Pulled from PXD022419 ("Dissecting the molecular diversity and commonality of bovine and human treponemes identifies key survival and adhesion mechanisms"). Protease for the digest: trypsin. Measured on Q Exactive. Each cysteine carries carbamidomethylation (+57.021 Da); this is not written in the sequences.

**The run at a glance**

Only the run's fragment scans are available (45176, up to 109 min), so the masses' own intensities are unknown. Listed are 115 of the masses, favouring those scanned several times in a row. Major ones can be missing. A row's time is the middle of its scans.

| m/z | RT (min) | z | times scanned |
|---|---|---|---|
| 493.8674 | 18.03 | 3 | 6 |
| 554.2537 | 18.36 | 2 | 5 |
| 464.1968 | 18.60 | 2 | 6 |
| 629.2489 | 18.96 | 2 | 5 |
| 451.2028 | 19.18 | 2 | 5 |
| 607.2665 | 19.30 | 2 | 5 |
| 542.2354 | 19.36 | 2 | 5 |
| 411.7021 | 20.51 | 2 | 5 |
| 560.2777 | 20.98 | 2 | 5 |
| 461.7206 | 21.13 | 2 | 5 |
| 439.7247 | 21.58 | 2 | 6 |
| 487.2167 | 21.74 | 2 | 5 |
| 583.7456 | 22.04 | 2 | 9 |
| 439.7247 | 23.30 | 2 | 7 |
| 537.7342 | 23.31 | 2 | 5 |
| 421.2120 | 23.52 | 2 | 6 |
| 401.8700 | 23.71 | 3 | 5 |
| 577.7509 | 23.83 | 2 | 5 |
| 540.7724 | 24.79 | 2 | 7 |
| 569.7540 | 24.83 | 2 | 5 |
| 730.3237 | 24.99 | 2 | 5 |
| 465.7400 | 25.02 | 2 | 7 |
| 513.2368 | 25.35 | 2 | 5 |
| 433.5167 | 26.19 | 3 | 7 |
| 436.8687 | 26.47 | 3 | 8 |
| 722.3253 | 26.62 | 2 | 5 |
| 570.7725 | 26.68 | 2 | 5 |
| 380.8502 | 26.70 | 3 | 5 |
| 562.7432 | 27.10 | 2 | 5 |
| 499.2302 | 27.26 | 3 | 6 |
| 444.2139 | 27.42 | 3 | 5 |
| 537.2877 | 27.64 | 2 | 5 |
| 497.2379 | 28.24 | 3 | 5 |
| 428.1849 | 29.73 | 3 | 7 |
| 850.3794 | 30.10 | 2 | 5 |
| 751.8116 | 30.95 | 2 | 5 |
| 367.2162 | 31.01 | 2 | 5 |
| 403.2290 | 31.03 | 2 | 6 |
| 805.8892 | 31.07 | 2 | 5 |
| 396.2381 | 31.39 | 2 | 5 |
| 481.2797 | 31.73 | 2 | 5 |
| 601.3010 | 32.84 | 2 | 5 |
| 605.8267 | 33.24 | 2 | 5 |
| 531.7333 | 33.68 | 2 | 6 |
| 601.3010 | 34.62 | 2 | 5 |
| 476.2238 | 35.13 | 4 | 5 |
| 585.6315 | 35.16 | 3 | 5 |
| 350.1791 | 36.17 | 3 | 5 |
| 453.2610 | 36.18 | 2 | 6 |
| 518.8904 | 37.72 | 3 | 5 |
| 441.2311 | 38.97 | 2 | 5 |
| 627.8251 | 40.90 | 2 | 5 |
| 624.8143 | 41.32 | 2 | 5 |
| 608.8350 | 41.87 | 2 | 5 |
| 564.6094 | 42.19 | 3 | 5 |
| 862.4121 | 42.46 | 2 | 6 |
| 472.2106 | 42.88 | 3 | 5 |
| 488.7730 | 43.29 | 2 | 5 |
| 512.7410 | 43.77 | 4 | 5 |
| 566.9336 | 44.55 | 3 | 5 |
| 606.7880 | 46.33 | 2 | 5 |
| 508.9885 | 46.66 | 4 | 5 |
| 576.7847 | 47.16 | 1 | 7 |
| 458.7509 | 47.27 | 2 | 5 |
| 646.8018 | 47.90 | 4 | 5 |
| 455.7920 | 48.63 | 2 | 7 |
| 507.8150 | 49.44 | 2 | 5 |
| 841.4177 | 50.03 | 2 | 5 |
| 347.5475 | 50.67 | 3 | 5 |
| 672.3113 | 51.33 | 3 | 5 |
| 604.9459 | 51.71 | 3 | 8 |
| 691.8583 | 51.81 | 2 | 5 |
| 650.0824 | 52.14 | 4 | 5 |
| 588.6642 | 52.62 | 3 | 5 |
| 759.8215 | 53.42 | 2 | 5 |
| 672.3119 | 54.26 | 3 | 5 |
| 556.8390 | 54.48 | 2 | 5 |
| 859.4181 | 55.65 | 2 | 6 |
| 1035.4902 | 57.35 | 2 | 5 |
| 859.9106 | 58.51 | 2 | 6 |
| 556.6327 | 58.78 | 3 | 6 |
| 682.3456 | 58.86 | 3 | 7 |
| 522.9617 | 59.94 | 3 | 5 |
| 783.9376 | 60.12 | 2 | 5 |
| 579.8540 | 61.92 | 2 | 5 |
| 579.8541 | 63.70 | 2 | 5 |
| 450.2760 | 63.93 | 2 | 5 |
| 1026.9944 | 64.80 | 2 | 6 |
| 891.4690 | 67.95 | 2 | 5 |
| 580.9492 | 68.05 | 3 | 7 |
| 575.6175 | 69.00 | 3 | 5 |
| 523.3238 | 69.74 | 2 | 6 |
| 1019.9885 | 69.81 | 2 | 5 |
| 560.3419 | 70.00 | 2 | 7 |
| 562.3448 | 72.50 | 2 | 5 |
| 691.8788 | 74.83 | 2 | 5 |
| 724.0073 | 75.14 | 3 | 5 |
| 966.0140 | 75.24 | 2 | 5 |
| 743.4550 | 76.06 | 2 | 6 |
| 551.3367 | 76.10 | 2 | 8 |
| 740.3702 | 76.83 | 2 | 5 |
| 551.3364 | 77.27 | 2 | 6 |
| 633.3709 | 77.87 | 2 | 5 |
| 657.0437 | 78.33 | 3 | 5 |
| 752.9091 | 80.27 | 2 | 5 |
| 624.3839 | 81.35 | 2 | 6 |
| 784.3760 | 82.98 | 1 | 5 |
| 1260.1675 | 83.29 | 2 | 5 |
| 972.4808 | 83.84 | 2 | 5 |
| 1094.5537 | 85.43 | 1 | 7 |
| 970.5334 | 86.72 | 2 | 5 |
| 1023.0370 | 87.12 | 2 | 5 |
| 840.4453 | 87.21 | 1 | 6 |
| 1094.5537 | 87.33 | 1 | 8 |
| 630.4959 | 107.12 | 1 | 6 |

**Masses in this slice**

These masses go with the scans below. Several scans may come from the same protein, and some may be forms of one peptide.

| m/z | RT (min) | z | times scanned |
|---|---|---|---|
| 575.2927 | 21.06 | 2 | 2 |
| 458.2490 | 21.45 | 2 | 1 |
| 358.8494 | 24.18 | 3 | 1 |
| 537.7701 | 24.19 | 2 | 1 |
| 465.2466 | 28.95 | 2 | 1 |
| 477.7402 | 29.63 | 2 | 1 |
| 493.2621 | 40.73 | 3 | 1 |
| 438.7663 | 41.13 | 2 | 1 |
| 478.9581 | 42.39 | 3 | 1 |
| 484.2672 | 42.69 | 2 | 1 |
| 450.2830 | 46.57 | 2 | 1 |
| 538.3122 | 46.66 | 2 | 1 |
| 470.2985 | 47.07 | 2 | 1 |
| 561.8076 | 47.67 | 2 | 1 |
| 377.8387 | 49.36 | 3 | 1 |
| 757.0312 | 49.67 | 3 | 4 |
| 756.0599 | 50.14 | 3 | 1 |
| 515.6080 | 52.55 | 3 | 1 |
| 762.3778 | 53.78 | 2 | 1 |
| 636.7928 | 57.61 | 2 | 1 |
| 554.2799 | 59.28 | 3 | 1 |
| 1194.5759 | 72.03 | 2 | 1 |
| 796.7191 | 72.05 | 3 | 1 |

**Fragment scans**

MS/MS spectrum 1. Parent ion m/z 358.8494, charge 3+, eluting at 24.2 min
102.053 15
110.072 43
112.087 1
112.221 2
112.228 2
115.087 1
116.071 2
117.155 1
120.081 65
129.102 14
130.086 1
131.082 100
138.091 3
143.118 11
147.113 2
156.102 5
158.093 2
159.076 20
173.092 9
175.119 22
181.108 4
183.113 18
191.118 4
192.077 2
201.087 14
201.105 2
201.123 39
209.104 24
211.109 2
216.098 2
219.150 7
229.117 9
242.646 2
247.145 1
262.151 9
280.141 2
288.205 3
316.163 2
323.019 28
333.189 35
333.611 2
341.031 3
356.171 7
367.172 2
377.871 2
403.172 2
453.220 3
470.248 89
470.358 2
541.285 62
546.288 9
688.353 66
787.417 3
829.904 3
Potential peptides:
1) SAEVFAHASR (prob. 99%)
Marked peaks:
  175.119 y1+ +R
  262.151 y2+ +S
  333.189 y3+ +A
  470.248 y4+ +H
  541.285 y5+ +A
  688.353 y6+ +F
  787.417 y7+ +V
  159.076 b2+ +SA
  158.093 y1-NH3+
  316.163 y3-NH3+
  453.220 y4-NH3+
  131.082 a2+
  173.092 internal-AE-CO
  181.108 internal-AH-CO
  201.087 internal-AE
  201.123 internal-EV-CO
  209.104 internal-AH
  211.109 internal-EV-H2O
  219.150 internal-VF-CO
  229.117 internal-EV
  247.145 internal-VF
  280.141 internal-AHA
  356.171 internal-FAH
  367.172 internal-AHAS
  110.072 imm. H
  112.087 imm. R-NH3
  120.081 imm. F

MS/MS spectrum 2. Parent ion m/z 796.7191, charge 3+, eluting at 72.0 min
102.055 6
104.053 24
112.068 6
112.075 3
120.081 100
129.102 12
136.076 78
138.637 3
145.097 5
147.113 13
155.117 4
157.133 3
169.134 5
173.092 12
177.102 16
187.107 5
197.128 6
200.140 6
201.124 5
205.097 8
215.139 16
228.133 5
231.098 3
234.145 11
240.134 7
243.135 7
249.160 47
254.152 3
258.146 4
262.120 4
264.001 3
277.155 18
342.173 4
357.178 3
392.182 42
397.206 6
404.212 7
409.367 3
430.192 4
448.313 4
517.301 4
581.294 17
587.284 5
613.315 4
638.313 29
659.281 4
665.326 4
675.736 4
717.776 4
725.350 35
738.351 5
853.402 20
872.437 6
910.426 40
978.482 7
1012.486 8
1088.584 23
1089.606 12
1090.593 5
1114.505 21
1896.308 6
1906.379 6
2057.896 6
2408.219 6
Potential peptides:
1) LESSGLGDIASLMGFGGASGPSYSK (prob. 90%)
Marked peaks:
  147.113 y1+ +K
  234.145 y2+ +S
  397.206 y3+ +Y
  581.294 y5+ +PS
  638.313 y6+ +G
  725.350 y7+ +S
  853.402 y9+ +GA
  910.426 y10+ +G
  1114.505 y12+ +GF
  243.135 b2+ +LE
  872.437 b9+
  129.102 y1-H2O+
  1012.486 b11-H2O+
  215.139 a2+
  177.102 internal-GF-CO
  201.124 internal-SL
  205.097 internal-GF
  228.133 internal-GLG
  240.134 internal-SGL-H2O
  258.146 internal-SGL
  262.120 internal-GFG
  357.178 internal-GDIA
  102.055 imm. E
  104.053 imm. M
  120.081 imm. F
  136.076 imm. Y

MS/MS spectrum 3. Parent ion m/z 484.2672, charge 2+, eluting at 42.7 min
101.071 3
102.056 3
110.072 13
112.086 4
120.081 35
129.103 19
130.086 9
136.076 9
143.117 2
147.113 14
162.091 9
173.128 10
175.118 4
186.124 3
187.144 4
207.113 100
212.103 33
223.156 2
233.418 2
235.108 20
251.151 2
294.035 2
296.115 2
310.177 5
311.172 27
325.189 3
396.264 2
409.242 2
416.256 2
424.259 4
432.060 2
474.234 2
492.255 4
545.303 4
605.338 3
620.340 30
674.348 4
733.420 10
Potential peptides:
1) SFLPNVYK (prob. 98%)
Marked peaks:
  147.113 y1+ +K
  310.177 y2+ +Y
  409.242 y3+ +V
  620.340 y5+ +PN
  733.420 y6+ +L
  235.108 b2+ +SF
  129.103 y1-H2O+
  130.086 y1-NH3+
  207.113 a2+
  212.103 internal-PN
  311.172 internal-PNV
  325.189 internal-LPN
  424.259 internal-LPNV
  474.234 internal-PNVY
  120.081 imm. F
  136.076 imm. Y

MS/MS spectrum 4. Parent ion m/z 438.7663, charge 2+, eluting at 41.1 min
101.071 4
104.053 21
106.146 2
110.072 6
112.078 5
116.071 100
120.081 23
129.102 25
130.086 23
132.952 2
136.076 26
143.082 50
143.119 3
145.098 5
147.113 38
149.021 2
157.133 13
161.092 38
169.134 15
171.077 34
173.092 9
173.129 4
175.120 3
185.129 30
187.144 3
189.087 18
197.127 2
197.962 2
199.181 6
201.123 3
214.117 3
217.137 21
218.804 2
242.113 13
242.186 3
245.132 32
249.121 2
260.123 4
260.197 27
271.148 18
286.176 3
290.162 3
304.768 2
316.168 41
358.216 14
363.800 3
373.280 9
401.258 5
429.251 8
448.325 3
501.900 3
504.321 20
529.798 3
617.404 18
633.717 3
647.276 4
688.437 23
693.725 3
Potential peptides:
1) STALMLIK (prob. 99%)
Marked peaks:
  147.113 y1+ +K
  260.197 y2+ +I
  373.280 y3+ +L
  504.321 y4+ +M
  617.404 y5+ +L
  688.437 y6+ +A
  189.087 b2+ +ST
  260.123 b3+ +A
  129.102 y1-H2O+
  130.086 y1-NH3+
  242.186 y2-H2O+
  171.077 b2-H2O+
  242.113 b3-H2O+
  161.092 a2+
  286.176 internal-TAL
  316.168 internal-ALM
  358.216 internal-LML
  429.251 internal-ALML
  104.053 imm. M

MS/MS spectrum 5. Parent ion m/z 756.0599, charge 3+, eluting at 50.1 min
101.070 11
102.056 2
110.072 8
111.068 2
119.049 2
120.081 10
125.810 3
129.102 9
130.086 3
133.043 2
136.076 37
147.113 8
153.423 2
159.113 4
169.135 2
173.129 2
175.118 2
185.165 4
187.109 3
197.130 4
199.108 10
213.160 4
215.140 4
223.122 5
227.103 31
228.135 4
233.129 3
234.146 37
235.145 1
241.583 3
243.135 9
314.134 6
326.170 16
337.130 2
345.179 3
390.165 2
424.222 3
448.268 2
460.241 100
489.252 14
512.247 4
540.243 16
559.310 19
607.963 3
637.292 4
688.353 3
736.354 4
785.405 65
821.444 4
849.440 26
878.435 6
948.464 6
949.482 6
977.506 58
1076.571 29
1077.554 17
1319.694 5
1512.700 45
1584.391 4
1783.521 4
Potential peptides:
1) VSSEHPVLQVIEYPEVPESK (prob. 99%)
Marked peaks:
  147.113 y1+ +K
  234.146 y2+ +S
  460.241 y4+ +PE
  559.310 y5+ +V
  688.353 y6+ +E
  785.405 y7+ +P
  948.464 y8+ +Y
  187.109 b2+ +VS
  540.243 b5+ +SEH
  637.292 b6+ +P
  736.354 b7+ +V
  849.440 b8+ +L
  977.506 b9+ +Q
  489.252 b9++
  1076.571 b10+ +V
  129.102 y1-H2O+
  130.086 y1-NH3+
  345.179 y3-H2O+
  159.113 a2+
  512.247 a5+
  169.135 internal-PV-CO
  185.165 internal-VL-CO
  197.130 internal-PV
  199.108 internal-PE-CO
  213.160 internal-VL
  215.140 internal-IE-CO
  227.103 internal-PE
  228.135 internal-QV
  243.135 internal-IE
  314.134 internal-PES
  326.170 internal-PEV
  390.165 internal-EYP
  101.070 imm. Q
  102.056 imm. E
  110.072 imm. H
  136.076 imm. Y

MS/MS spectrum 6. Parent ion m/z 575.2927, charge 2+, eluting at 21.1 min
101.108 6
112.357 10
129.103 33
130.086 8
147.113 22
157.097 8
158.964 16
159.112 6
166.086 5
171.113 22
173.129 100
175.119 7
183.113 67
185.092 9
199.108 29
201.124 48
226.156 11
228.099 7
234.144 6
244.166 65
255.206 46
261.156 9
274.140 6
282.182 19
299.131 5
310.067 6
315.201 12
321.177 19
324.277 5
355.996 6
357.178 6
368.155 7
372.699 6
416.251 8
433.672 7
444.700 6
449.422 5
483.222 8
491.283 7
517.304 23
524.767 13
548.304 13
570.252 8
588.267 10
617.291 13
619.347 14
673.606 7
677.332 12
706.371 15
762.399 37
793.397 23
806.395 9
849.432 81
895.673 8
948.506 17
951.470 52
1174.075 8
Potential peptides:
1) TPSASSAGGLSSK (prob. 99%)
Marked peaks:
  147.113 y1+ +K
  234.144 y2+ +S
  321.177 y3+ +S
  491.283 y5+ +GL
  548.304 y6+ +G
  619.347 y7+ +A
  706.371 y8+ +S
  793.397 y9+ +S
  951.470 y11+ +SA
  524.767 y12++ +P
  199.108 b2+ +TP
  357.178 b4+ +SA
  129.103 y1-H2O+
  130.086 y1-NH3+
  416.251 y4-H2O+
  171.113 a2+
  101.108 imm. K

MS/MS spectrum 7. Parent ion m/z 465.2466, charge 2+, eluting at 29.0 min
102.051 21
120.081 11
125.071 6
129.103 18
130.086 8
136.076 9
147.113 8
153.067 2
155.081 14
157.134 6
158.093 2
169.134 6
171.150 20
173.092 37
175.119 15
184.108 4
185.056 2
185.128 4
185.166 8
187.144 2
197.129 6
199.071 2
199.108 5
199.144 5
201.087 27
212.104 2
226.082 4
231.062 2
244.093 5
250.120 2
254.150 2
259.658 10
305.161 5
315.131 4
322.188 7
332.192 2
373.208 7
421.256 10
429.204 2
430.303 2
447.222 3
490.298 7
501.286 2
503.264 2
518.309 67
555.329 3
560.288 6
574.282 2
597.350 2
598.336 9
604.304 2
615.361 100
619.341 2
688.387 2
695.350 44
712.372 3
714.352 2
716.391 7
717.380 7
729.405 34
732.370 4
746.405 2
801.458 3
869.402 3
Potential peptides:
1) AENPPVFR (prob. 99%)
Marked peaks:
  175.119 y1+ +R
  322.188 y2+ +F
  421.256 y3+ +V
  518.309 y4+ +P
  259.658 y4++
  615.361 y5+ +P
  729.405 y6+ +N
  201.087 b2+ +AE
  315.131 b3+ +N
  158.093 y1-NH3+
  305.161 y2-NH3+
  501.286 y4-NH3+
  598.336 y5-NH3+
  712.372 y6-NH3+
  173.092 a2+
  169.134 internal-PV-CO
  184.108 internal-NP-CO
  197.129 internal-PV
  212.104 internal-NP
  226.082 internal-EN-H2O
  244.093 internal-EN
  120.081 imm. F

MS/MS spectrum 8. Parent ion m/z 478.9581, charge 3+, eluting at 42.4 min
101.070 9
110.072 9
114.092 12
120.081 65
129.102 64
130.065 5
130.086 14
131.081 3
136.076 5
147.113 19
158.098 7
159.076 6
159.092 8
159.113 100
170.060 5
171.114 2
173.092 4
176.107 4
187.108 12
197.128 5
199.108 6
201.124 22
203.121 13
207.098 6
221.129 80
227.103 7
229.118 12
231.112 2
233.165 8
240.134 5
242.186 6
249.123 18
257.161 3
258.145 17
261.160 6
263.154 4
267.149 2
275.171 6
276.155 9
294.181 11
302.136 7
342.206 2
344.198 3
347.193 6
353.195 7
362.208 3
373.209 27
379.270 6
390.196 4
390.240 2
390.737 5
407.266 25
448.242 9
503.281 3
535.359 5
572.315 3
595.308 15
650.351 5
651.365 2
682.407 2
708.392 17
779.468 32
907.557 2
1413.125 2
Potential peptides:
1) SVDIIKPPVIPEK (prob. 99%)
Marked peaks:
  147.113 y1+ +K
  276.155 y2+ +E
  373.209 y3+ +P
  682.407 y6+ +PVI
  779.468 y7+ +P
  390.240 y7++
  907.557 y8+ +K
  187.108 b2+ +SV
  302.136 b3+ +D
  129.102 y1-H2O+
  130.086 y1-NH3+
  258.145 y2-H2O+
  159.113 a2+
  294.181 internal-PPV
  407.266 internal-PPVI

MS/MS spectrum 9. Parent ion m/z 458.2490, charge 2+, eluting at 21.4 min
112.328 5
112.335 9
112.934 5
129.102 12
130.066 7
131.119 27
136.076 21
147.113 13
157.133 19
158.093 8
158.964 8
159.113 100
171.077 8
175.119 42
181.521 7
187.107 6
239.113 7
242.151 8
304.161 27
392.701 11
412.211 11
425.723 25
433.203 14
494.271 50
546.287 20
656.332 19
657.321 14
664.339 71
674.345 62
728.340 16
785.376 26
Potential peptides:
1) IQQLEER (prob. 99%)
Marked peaks:
  175.119 y1+ +R
  304.161 y2+ +E
  433.203 y3+ +E
  546.287 y4+ +L
  674.345 y5+ +Q
  242.151 b2+ +IQ
  158.093 y1-NH3+
  656.332 y5-H2O+
  657.321 y5-NH3+
  785.376 y6-NH3+
  392.701 y6-H2O++

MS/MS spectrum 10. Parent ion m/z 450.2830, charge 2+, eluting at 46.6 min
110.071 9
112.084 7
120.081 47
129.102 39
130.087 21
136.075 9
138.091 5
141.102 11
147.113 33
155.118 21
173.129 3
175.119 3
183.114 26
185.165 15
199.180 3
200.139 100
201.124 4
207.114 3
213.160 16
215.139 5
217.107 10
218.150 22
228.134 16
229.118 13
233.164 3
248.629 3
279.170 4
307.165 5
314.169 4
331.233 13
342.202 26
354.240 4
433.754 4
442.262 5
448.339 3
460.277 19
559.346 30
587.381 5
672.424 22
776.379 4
Potential peptides:
1) NLLVELAK (prob. 99%)
Marked peaks:
  147.113 y1+ +K
  218.150 y2+ +A
  331.233 y3+ +L
  460.277 y4+ +E
  559.346 y5+ +V
  672.424 y6+ +L
  228.134 b2+ +NL
  129.102 y1-H2O+
  130.087 y1-NH3+
  201.124 y2-NH3+
  442.262 y4-H2O+
  200.139 a2+
  185.165 internal-LV-CO
  213.160 internal-LV
  229.118 internal-VE
  314.169 internal-ELA
  342.202 internal-LVE

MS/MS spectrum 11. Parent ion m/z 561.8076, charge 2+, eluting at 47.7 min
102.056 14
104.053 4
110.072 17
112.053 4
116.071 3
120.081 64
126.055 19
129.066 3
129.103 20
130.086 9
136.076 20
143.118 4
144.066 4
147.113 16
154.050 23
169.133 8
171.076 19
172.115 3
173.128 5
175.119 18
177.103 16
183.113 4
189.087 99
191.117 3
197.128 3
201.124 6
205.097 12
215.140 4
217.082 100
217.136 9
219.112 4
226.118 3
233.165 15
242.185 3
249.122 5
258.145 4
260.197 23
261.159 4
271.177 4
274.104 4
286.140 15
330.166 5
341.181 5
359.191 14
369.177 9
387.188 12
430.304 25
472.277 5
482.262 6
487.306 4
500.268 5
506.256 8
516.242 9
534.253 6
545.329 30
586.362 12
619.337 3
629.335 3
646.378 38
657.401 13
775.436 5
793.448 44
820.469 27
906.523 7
Potential peptides:
1) SEIFTN(deam)GIIK (prob. 99%)
Marked peaks:
  147.113 y1+ +K
  260.197 y2+ +I
  430.304 y4+ +GI
  545.329 y5+ +N(deam)
  646.378 y6+ +T
  793.448 y7+ +F
  906.523 y8+ +I
  217.082 b2+ +SE
  330.166 b3+ +I
  129.103 y1-H2O+
  130.086 y1-NH3+
  242.185 y2-H2O+
  775.436 y7-H2O+
  189.087 a2+
  233.165 internal-IF-CO
  249.122 internal-FT
  261.159 internal-IF
  274.104 internal-TN(deam)G
  286.140 internal-N(deam)GI
  387.188 internal-TN(deam)GI
  102.056 imm. E
  120.081 imm. F

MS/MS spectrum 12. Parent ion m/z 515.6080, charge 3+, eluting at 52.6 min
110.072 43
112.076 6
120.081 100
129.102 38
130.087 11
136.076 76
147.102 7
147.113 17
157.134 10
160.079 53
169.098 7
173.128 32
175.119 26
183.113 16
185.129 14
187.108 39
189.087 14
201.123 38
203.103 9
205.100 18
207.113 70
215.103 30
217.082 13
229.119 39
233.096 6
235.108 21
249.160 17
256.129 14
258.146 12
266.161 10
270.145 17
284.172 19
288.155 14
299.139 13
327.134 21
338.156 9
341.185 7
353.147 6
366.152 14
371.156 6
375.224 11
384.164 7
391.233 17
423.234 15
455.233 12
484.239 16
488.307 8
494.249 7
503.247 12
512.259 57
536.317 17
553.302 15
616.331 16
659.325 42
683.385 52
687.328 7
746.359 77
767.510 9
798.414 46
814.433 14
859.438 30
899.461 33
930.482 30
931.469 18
Potential peptides:
1) IDVSSIALSFGGGGHK (prob. 99%)
Marked peaks:
  147.113 y1+ +K
  284.172 y2+ +H
  455.233 y5+ +GGG
  512.259 y6+ +G
  659.325 y7+ +F
  746.359 y8+ +S
  859.438 y9+ +L
  930.482 y10+ +A
  229.119 b2+ +ID
  129.102 y1-H2O+
  130.087 y1-NH3+
  266.161 y2-H2O+
  484.239 b5-H2O+
  201.123 a2+
  270.145 internal-SSI-H2O
  288.155 internal-SSI
  110.072 imm. H
  120.081 imm. F
Apparently also in the isolation window: MTDFLTFR (2+, m/z 515.76): y1+ 175.119, b2+ 233.096, y3+ 423.234, y4+ 536.317, y5+ 683.385, y6+ 798.414, y7+ 899.461

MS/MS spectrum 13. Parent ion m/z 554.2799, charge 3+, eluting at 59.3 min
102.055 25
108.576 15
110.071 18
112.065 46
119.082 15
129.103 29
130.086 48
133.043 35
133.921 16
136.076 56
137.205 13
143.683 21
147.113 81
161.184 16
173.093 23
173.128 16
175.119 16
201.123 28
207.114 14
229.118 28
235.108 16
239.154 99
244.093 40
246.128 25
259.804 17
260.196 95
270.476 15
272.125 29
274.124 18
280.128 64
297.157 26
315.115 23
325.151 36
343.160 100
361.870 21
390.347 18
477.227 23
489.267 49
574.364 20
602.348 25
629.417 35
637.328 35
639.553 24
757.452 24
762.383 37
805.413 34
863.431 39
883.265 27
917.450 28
Potential peptides:
1) ENVEAAIATCLNDIK (prob. 99%)
Marked peaks:
  147.113 y1+ +K
  260.196 y2+ +I
  489.267 y4+ +ND
  602.348 y5+ +L
  762.383 y6+ +C
  863.431 y7+ +T
  244.093 b2+ +EN
  343.160 b3+ +V
  129.103 y1-H2O+
  130.086 y1-NH3+
  917.450 y8-NH3+
  325.151 b3-H2O+
  102.055 a1+
  272.125 internal-EAA
  133.043 imm. C(cam)

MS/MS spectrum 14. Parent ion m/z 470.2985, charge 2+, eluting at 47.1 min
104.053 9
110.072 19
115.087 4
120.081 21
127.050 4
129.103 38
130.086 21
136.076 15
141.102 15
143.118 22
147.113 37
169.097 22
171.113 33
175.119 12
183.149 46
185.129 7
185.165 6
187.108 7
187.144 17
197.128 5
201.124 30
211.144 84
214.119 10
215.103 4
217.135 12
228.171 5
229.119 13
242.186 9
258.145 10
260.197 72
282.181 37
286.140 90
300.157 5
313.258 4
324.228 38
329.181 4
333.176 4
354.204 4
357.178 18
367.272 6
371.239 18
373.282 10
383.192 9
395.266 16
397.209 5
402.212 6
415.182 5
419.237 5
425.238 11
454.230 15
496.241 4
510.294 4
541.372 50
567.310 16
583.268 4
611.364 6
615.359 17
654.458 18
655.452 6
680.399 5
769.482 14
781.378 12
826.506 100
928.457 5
Potential peptides:
1) IGDIAPLLK (prob. 99%)
Marked peaks:
  147.113 y1+ +K
  260.197 y2+ +L
  373.282 y3+ +L
  541.372 y5+ +AP
  654.458 y6+ +I
  769.482 y7+ +D
  826.506 y8+ +G
  171.113 b2+ +IG
  286.140 b3+ +D
  567.310 b6+ +IAP
  680.399 b7+ +L
  129.103 y1-H2O+
  130.086 y1-NH3+
  242.186 y2-H2O+
  143.118 a2+
  258.145 a3+
  141.102 internal-AP-CO
  169.097 internal-AP
  183.149 internal-PL-CO
  185.129 internal-IA
  201.124 internal-DI-CO
  211.144 internal-PL
  229.119 internal-DI
  282.181 internal-IAP
  300.157 internal-DIA
  324.228 internal-PLL
  357.178 internal-GDIA
  395.266 internal-IAPL
  397.209 internal-DIAP

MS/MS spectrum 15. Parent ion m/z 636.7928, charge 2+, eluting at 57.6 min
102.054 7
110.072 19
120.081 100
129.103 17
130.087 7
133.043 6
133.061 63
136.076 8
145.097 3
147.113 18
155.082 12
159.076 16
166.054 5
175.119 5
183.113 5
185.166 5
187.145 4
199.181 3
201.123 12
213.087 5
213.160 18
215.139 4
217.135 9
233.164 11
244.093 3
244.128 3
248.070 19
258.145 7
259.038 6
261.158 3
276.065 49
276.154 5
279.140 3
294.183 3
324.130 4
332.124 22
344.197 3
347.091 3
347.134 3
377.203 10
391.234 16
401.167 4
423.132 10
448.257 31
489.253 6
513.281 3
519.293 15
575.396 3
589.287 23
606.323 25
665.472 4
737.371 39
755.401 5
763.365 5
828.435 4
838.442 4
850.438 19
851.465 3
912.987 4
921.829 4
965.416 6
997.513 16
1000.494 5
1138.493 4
Potential peptides:
1) DCFLMSAGPFK (prob. 99%)
Marked peaks:
  147.113 y1+ +K
  294.183 y2+ +F
  391.234 y3+ +P
  448.257 y4+ +G
  519.293 y5+ +A
  606.323 y6+ +S
  737.371 y7+ +M
  850.438 y8+ +L
  997.513 y9+ +F
  276.065 b2+ +DC
  423.132 b3+ +F
  129.103 y1-H2O+
  130.087 y1-NH3+
  589.287 y6-NH3+
  248.070 a2+
  155.082 internal-GP
  159.076 internal-SA
  233.164 internal-FL-CO
  261.158 internal-FL
  120.081 imm. F
  133.043 imm. C(cam)

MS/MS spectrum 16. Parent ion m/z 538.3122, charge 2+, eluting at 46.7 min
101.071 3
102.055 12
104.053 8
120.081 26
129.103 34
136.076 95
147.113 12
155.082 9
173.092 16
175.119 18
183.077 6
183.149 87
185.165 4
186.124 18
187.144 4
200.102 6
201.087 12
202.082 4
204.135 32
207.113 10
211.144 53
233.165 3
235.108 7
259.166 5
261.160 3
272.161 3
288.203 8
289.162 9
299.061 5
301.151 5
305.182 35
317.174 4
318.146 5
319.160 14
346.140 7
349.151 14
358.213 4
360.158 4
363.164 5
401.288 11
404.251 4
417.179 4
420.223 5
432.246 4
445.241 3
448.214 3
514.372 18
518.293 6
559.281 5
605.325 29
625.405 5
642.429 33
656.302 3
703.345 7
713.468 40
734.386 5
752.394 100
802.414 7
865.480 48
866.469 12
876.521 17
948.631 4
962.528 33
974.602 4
Potential peptides:
1) IPLFSNVTGK (prob. 50%)
2) IPIFSNVTGK (prob. 50%)
These differ only by I and L, which have the same mass.
Marked peaks for the first candidate:
  147.113 y1+ +K
  204.135 y2+ +G
  305.182 y3+ +T
  404.251 y4+ +V
  518.293 y5+ +N
  605.325 y6+ +S
  752.394 y7+ +F
  865.480 y8+ +L
  962.528 y9+ +P
  211.144 b2+ +IP
  129.103 y1-H2O+
  186.124 y2-H2O+
  734.386 y7-H2O+
  183.149 a2+
  202.082 internal-SN
  207.113 internal-FS-CO
  233.165 internal-LF-CO
  235.108 internal-FS
  261.160 internal-LF
  301.151 internal-SNV
  349.151 internal-FSN
  358.213 internal-PLF
  120.081 imm. F
Apparently also in the isolation window: EAYAQILLR (2+, m/z 538.81): y1+ 175.119, b2+ 201.087, y2+ 288.203, y3+ 401.288, y4+ 514.372, y5+ 642.429, y6+ 713.468

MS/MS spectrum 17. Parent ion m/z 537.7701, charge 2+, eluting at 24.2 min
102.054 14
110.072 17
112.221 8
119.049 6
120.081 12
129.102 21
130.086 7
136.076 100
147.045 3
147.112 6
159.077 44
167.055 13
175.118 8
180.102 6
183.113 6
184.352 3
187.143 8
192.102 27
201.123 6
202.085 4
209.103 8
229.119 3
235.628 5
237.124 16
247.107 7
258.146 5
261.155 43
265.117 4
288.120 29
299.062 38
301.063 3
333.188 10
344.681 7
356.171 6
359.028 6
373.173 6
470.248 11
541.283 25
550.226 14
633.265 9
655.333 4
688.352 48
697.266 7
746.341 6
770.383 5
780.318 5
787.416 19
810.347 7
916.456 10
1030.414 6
The same neutral mass as scan 1, at another charge and at about the same time. The peaks in common include that scan's b2+, y1+, y3+, y4+, y5+, y6+ and y7+.
Potential peptides:
1) SAEVFAHASR (prob. 99%)
Marked peaks:
  175.118 y1+ +R
  333.188 y3+ +AS
  470.248 y4+ +H
  541.283 y5+ +A
  688.352 y6+ +F
  344.681 y6++
  787.416 y7+ +V
  916.456 y8+ +E
  159.077 b2+ +SA
  288.120 b3+ +E
  770.383 y7-NH3+
  356.171 internal-FAH
  102.054 imm. E
  110.072 imm. H
  120.081 imm. F

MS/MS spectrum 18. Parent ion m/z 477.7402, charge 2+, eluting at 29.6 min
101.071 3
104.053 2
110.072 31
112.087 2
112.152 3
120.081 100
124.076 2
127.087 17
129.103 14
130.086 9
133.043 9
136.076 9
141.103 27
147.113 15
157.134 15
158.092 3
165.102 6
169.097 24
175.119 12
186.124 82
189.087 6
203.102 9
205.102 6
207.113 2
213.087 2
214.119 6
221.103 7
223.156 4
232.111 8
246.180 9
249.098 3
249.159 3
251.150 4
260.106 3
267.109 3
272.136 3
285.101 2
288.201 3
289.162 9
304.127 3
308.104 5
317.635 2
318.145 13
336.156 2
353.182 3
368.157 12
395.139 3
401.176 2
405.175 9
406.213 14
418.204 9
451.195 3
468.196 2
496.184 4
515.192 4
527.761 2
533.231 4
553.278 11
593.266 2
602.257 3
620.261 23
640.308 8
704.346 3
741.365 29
Potential peptides:
1) NVTSFCVK (prob. 99%)
Marked peaks:
  147.113 y1+ +K
  246.180 y2+ +V
  406.213 y3+ +C
  553.278 y4+ +F
  640.308 y5+ +S
  741.365 y6+ +T
  214.119 b2+ +NV
  129.103 y1-H2O+
  130.086 y1-NH3+
  186.124 a2+
  189.087 internal-TS
  232.111 internal-CV-CO
  260.106 internal-CV
  308.104 internal-FC
  318.145 internal-TSF-H2O
  336.156 internal-TSF
  395.139 internal-SFC
  496.184 internal-TSFC
  120.081 imm. F
  133.043 imm. C(cam)
Apparently also in the isolation window: TEHM(ox)FFSDENR (3+, m/z 476.87): y1+ 175.119, y2+ 289.162, b3+ 368.157, y3+ 418.204, b4+ 515.192, y4+ 533.231, y5+ 620.261

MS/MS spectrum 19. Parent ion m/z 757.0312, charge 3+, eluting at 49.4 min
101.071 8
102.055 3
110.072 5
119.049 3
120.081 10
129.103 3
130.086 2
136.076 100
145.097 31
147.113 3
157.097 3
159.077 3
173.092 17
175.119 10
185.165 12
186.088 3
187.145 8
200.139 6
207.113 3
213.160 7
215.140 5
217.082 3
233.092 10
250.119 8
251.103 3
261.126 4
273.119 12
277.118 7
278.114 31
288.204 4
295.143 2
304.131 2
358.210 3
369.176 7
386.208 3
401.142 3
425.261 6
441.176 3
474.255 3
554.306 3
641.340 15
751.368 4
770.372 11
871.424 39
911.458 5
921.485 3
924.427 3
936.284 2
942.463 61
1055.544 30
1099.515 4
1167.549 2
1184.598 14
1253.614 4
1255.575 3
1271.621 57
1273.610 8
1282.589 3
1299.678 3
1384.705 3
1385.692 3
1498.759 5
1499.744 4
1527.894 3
Potential peptides:
1) TAYNYSANISEIATESEHLR (prob. 99%)
Marked peaks:
  175.119 y1+ +R
  288.204 y2+ +L
  425.261 y3+ +H
  554.306 y4+ +E
  641.340 y5+ +S
  770.372 y6+ +E
  871.424 y7+ +T
  942.463 y8+ +A
  1055.544 y9+ +I
  1184.598 y10+ +E
  1271.621 y11+ +S
  1384.705 y12+ +I
  1498.759 y13+ +N
  173.092 b2+ +TA
  1167.549 y10-NH3+
  1253.614 y11-H2O+
  145.097 a2+
  159.077 internal-SA
  186.088 internal-AN
  217.082 internal-SE
  233.092 internal-YS-H2O
  250.119 internal-YN-CO
  251.103 internal-YS
  273.119 internal-SAN
  278.114 internal-YN
  441.176 internal-YNY
  102.055 imm. E
  110.072 imm. H
  136.076 imm. Y

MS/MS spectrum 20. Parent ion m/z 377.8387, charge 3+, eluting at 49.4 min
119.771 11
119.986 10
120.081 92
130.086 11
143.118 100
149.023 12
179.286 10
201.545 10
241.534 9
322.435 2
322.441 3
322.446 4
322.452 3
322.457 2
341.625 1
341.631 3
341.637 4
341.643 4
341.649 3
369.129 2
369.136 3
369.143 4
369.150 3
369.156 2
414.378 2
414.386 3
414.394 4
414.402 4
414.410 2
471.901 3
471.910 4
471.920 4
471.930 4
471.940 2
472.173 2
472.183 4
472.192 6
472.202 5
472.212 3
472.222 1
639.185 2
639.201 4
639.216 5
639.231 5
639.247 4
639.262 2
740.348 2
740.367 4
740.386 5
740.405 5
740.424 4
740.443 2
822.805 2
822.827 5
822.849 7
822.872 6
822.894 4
Potential peptides: none found

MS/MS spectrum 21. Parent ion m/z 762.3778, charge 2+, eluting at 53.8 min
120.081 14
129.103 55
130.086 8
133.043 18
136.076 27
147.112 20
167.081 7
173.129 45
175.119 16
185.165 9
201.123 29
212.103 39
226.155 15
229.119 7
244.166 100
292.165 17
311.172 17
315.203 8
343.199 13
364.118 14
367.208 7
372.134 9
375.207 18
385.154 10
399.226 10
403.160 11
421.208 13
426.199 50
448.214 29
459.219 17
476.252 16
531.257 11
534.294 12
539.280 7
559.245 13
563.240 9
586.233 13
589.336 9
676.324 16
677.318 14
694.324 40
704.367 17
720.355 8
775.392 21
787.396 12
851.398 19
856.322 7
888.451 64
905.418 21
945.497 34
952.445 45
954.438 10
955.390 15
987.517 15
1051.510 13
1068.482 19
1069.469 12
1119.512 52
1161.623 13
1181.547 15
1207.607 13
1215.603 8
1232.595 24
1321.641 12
Potential peptides:
1) TAGLIIVDCSGFDR (prob. 90%)
Marked peaks:
  175.119 y1+ +R
  856.322 y7+
  955.390 y8+ +V
  1068.482 y9+ +I
  1181.547 y10+ +I
  676.324 y12++ +GL
  343.199 b4+
  212.103 b3-H2O+
  315.203 a4+
  120.081 imm. F
  133.043 imm. C(cam)
Apparently also in the isolation window: YKELCPNVDLVTM(ox)DITMPK (3+, m/z 761.71): y1+ 147.112, y2+ 244.166, b2+ 292.165, y3+ 375.207, b3+ 421.208, y4+ 476.252, b4+ 534.294, y5+ 589.336, b5+ 694.324, y6+ 704.367, y7+ 851.398, b7+ 905.418, y8+ 952.445, y9+ 1051.510, b9+ 1119.512, b10+ 1232.595

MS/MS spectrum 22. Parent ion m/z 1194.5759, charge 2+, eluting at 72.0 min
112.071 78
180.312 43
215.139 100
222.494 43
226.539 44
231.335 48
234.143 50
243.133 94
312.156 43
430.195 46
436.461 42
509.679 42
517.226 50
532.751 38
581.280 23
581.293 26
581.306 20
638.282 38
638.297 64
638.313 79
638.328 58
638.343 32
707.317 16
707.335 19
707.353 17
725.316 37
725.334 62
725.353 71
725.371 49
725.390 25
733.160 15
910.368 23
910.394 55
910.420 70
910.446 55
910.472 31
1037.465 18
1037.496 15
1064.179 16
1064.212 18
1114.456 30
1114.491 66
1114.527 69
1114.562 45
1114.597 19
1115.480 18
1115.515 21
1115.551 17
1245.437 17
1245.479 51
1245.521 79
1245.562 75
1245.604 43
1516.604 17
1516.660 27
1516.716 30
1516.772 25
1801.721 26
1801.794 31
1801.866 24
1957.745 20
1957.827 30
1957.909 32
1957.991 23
Same neutral mass as scan 2, in a different charge state and at about the same time. The peaks in common include scan 2's b2+, y2+, y5+, y6+, y7+, y10+ and y12+.
Potential peptides:
1) LESSGLGDIASLMGFGGASGPSYSK (prob. 90%)
Marked peaks:
  234.143 y2+ +SK
  581.293 y5+ +PSY
  638.313 y6+ +G
  725.353 y7+ +S
  910.420 y10+ +GGA
  1114.527 y12+ +GF
  1245.562 y13+ +M
  1516.716 y16+ +ASL
  1801.866 y19+ +GDI
  243.133 b2+ +LE
  707.335 y7-H2O+
  312.156 b3-H2O+
  215.139 a2+

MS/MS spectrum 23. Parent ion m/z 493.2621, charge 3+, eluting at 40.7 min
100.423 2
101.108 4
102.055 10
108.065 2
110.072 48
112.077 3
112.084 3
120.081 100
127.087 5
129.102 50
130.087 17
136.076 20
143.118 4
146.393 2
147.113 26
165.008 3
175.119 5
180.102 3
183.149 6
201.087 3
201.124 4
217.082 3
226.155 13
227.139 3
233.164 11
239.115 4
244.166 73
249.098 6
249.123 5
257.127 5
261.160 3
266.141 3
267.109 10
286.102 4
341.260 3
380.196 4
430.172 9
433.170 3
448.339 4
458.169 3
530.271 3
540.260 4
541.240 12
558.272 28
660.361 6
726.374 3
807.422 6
Potential peptides:
1) KYEHLFSSELPK (prob. 90%)
Marked peaks:
  147.113 y1+ +K
  244.166 y2+ +P
  660.361 y6+
  807.422 y7+ +F
  558.272 b4+
  129.102 y1-H2O+
  130.087 y1-NH3+
  226.155 y2-H2O+
  227.139 y2-NH3+
  540.260 b4-H2O+
  541.240 b4-NH3+
  101.108 a1+
  530.271 a4+
  217.082 internal-SE
  233.164 internal-LF-CO
  239.115 internal-EH-CO
  249.098 internal-EH-H2O
  261.160 internal-LF
  267.109 internal-EH
  380.196 internal-EHL
  430.172 internal-YEH
  102.055 imm. E
  110.072 imm. H
  120.081 imm. F
  136.076 imm. Y

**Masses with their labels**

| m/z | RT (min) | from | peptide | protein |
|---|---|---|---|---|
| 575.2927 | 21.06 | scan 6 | TPSASSAGGLSSK | Lipopolysaccharide biosynthesis protein (S6A8C0) |
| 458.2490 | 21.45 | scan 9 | IQQLEER | Lipopolysaccharide biosynthesis protein (S6A8C0) |
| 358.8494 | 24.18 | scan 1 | SAEVFAHASR | DHH super, subfamily 1 (S6A915) |
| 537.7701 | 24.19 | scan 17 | SAEVFAHASR | DHH super, subfamily 1 (S6A915) |
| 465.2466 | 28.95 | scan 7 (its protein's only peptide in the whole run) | AENPPVFR | rplS (rests on one peptide) |
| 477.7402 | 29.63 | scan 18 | NVTSFCVK | Lipopolysaccharide biosynthesis protein (S6A8C0) |
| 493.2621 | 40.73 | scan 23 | KYEHLFSSELPK | DHH super, subfamily 1 (S6A915) |
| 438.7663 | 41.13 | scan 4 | STALMLIK | Lipopolysaccharide biosynthesis protein (S6A8C0) |
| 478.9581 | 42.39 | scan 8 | SVDIIKPPVIPEK | DHH super, subfamily 1 (S6A915) |
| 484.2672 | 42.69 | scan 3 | SFLPNVYK | Lipopolysaccharide biosynthesis protein (S6A8C0) |
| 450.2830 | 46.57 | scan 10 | NLLVELAK | ABC transporter (S6A0S6) |
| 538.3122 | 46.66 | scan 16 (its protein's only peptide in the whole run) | IPLFSNVTGK (I or L uncertain) | Malonyl CoA-acyl carrier protein transacylase (A0AA87NUH3) (rests on one peptide) |
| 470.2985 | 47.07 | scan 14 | IGDIAPLLK | DHH super, subfamily 1 (S6A915) |
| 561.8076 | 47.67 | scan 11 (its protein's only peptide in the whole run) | SEIFTN(deam)GIIK | nqrD (rests on one peptide) |
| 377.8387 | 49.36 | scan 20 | unknown | - |
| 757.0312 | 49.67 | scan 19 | TAYNYSANISEIATESEHLR | Lipopolysaccharide biosynthesis protein (S6A8C0) |
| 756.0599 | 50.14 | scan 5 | VSSEHPVLQVIEYPEVPESK | Lipopolysaccharide biosynthesis protein (S6A8C0) |
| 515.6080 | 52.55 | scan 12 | IDVSSIALSFGGGGHK | DHH super, subfamily 1 (S6A915) |
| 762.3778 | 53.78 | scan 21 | TAGLIIVDCSGFDR | DHH super, subfamily 1 (S6A915) |
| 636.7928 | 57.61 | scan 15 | DCFLMSAGPFK | DHH super, subfamily 1 (S6A915) |
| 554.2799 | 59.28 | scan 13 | ENVEAAIATCLNDIK | Lipopolysaccharide biosynthesis protein (S6A8C0) |
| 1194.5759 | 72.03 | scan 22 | LESSGLGDIASLMGFGGASGPSYSK | Lipopolysaccharide biosynthesis protein (S6A8C0) |
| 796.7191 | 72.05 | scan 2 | LESSGLGDIASLMGFGGASGPSYSK | Lipopolysaccharide biosynthesis protein (S6A8C0) |

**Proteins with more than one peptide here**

- Scans 1, 8, 12, 14, 15, 17, 21 and 23: 7 peptides of DHH super, subfamily 1 (TPE_2315, S6A915, Treponema pedis). These scans cover residues 5-17, 57-67, 73-84, 92-114, 184-193 and 292-307 of its 335 residues.
- Scans 2, 3, 4, 5, 6, 9, 13, 18, 19 and 22: 9 peptides of Lipopolysaccharide biosynthesis protein (TPE_1068, S6A8C0, Treponema pedis). These scans cover residues 54-107, 175-182, 201-215, 221-247 and 271-290 of its 338 residues.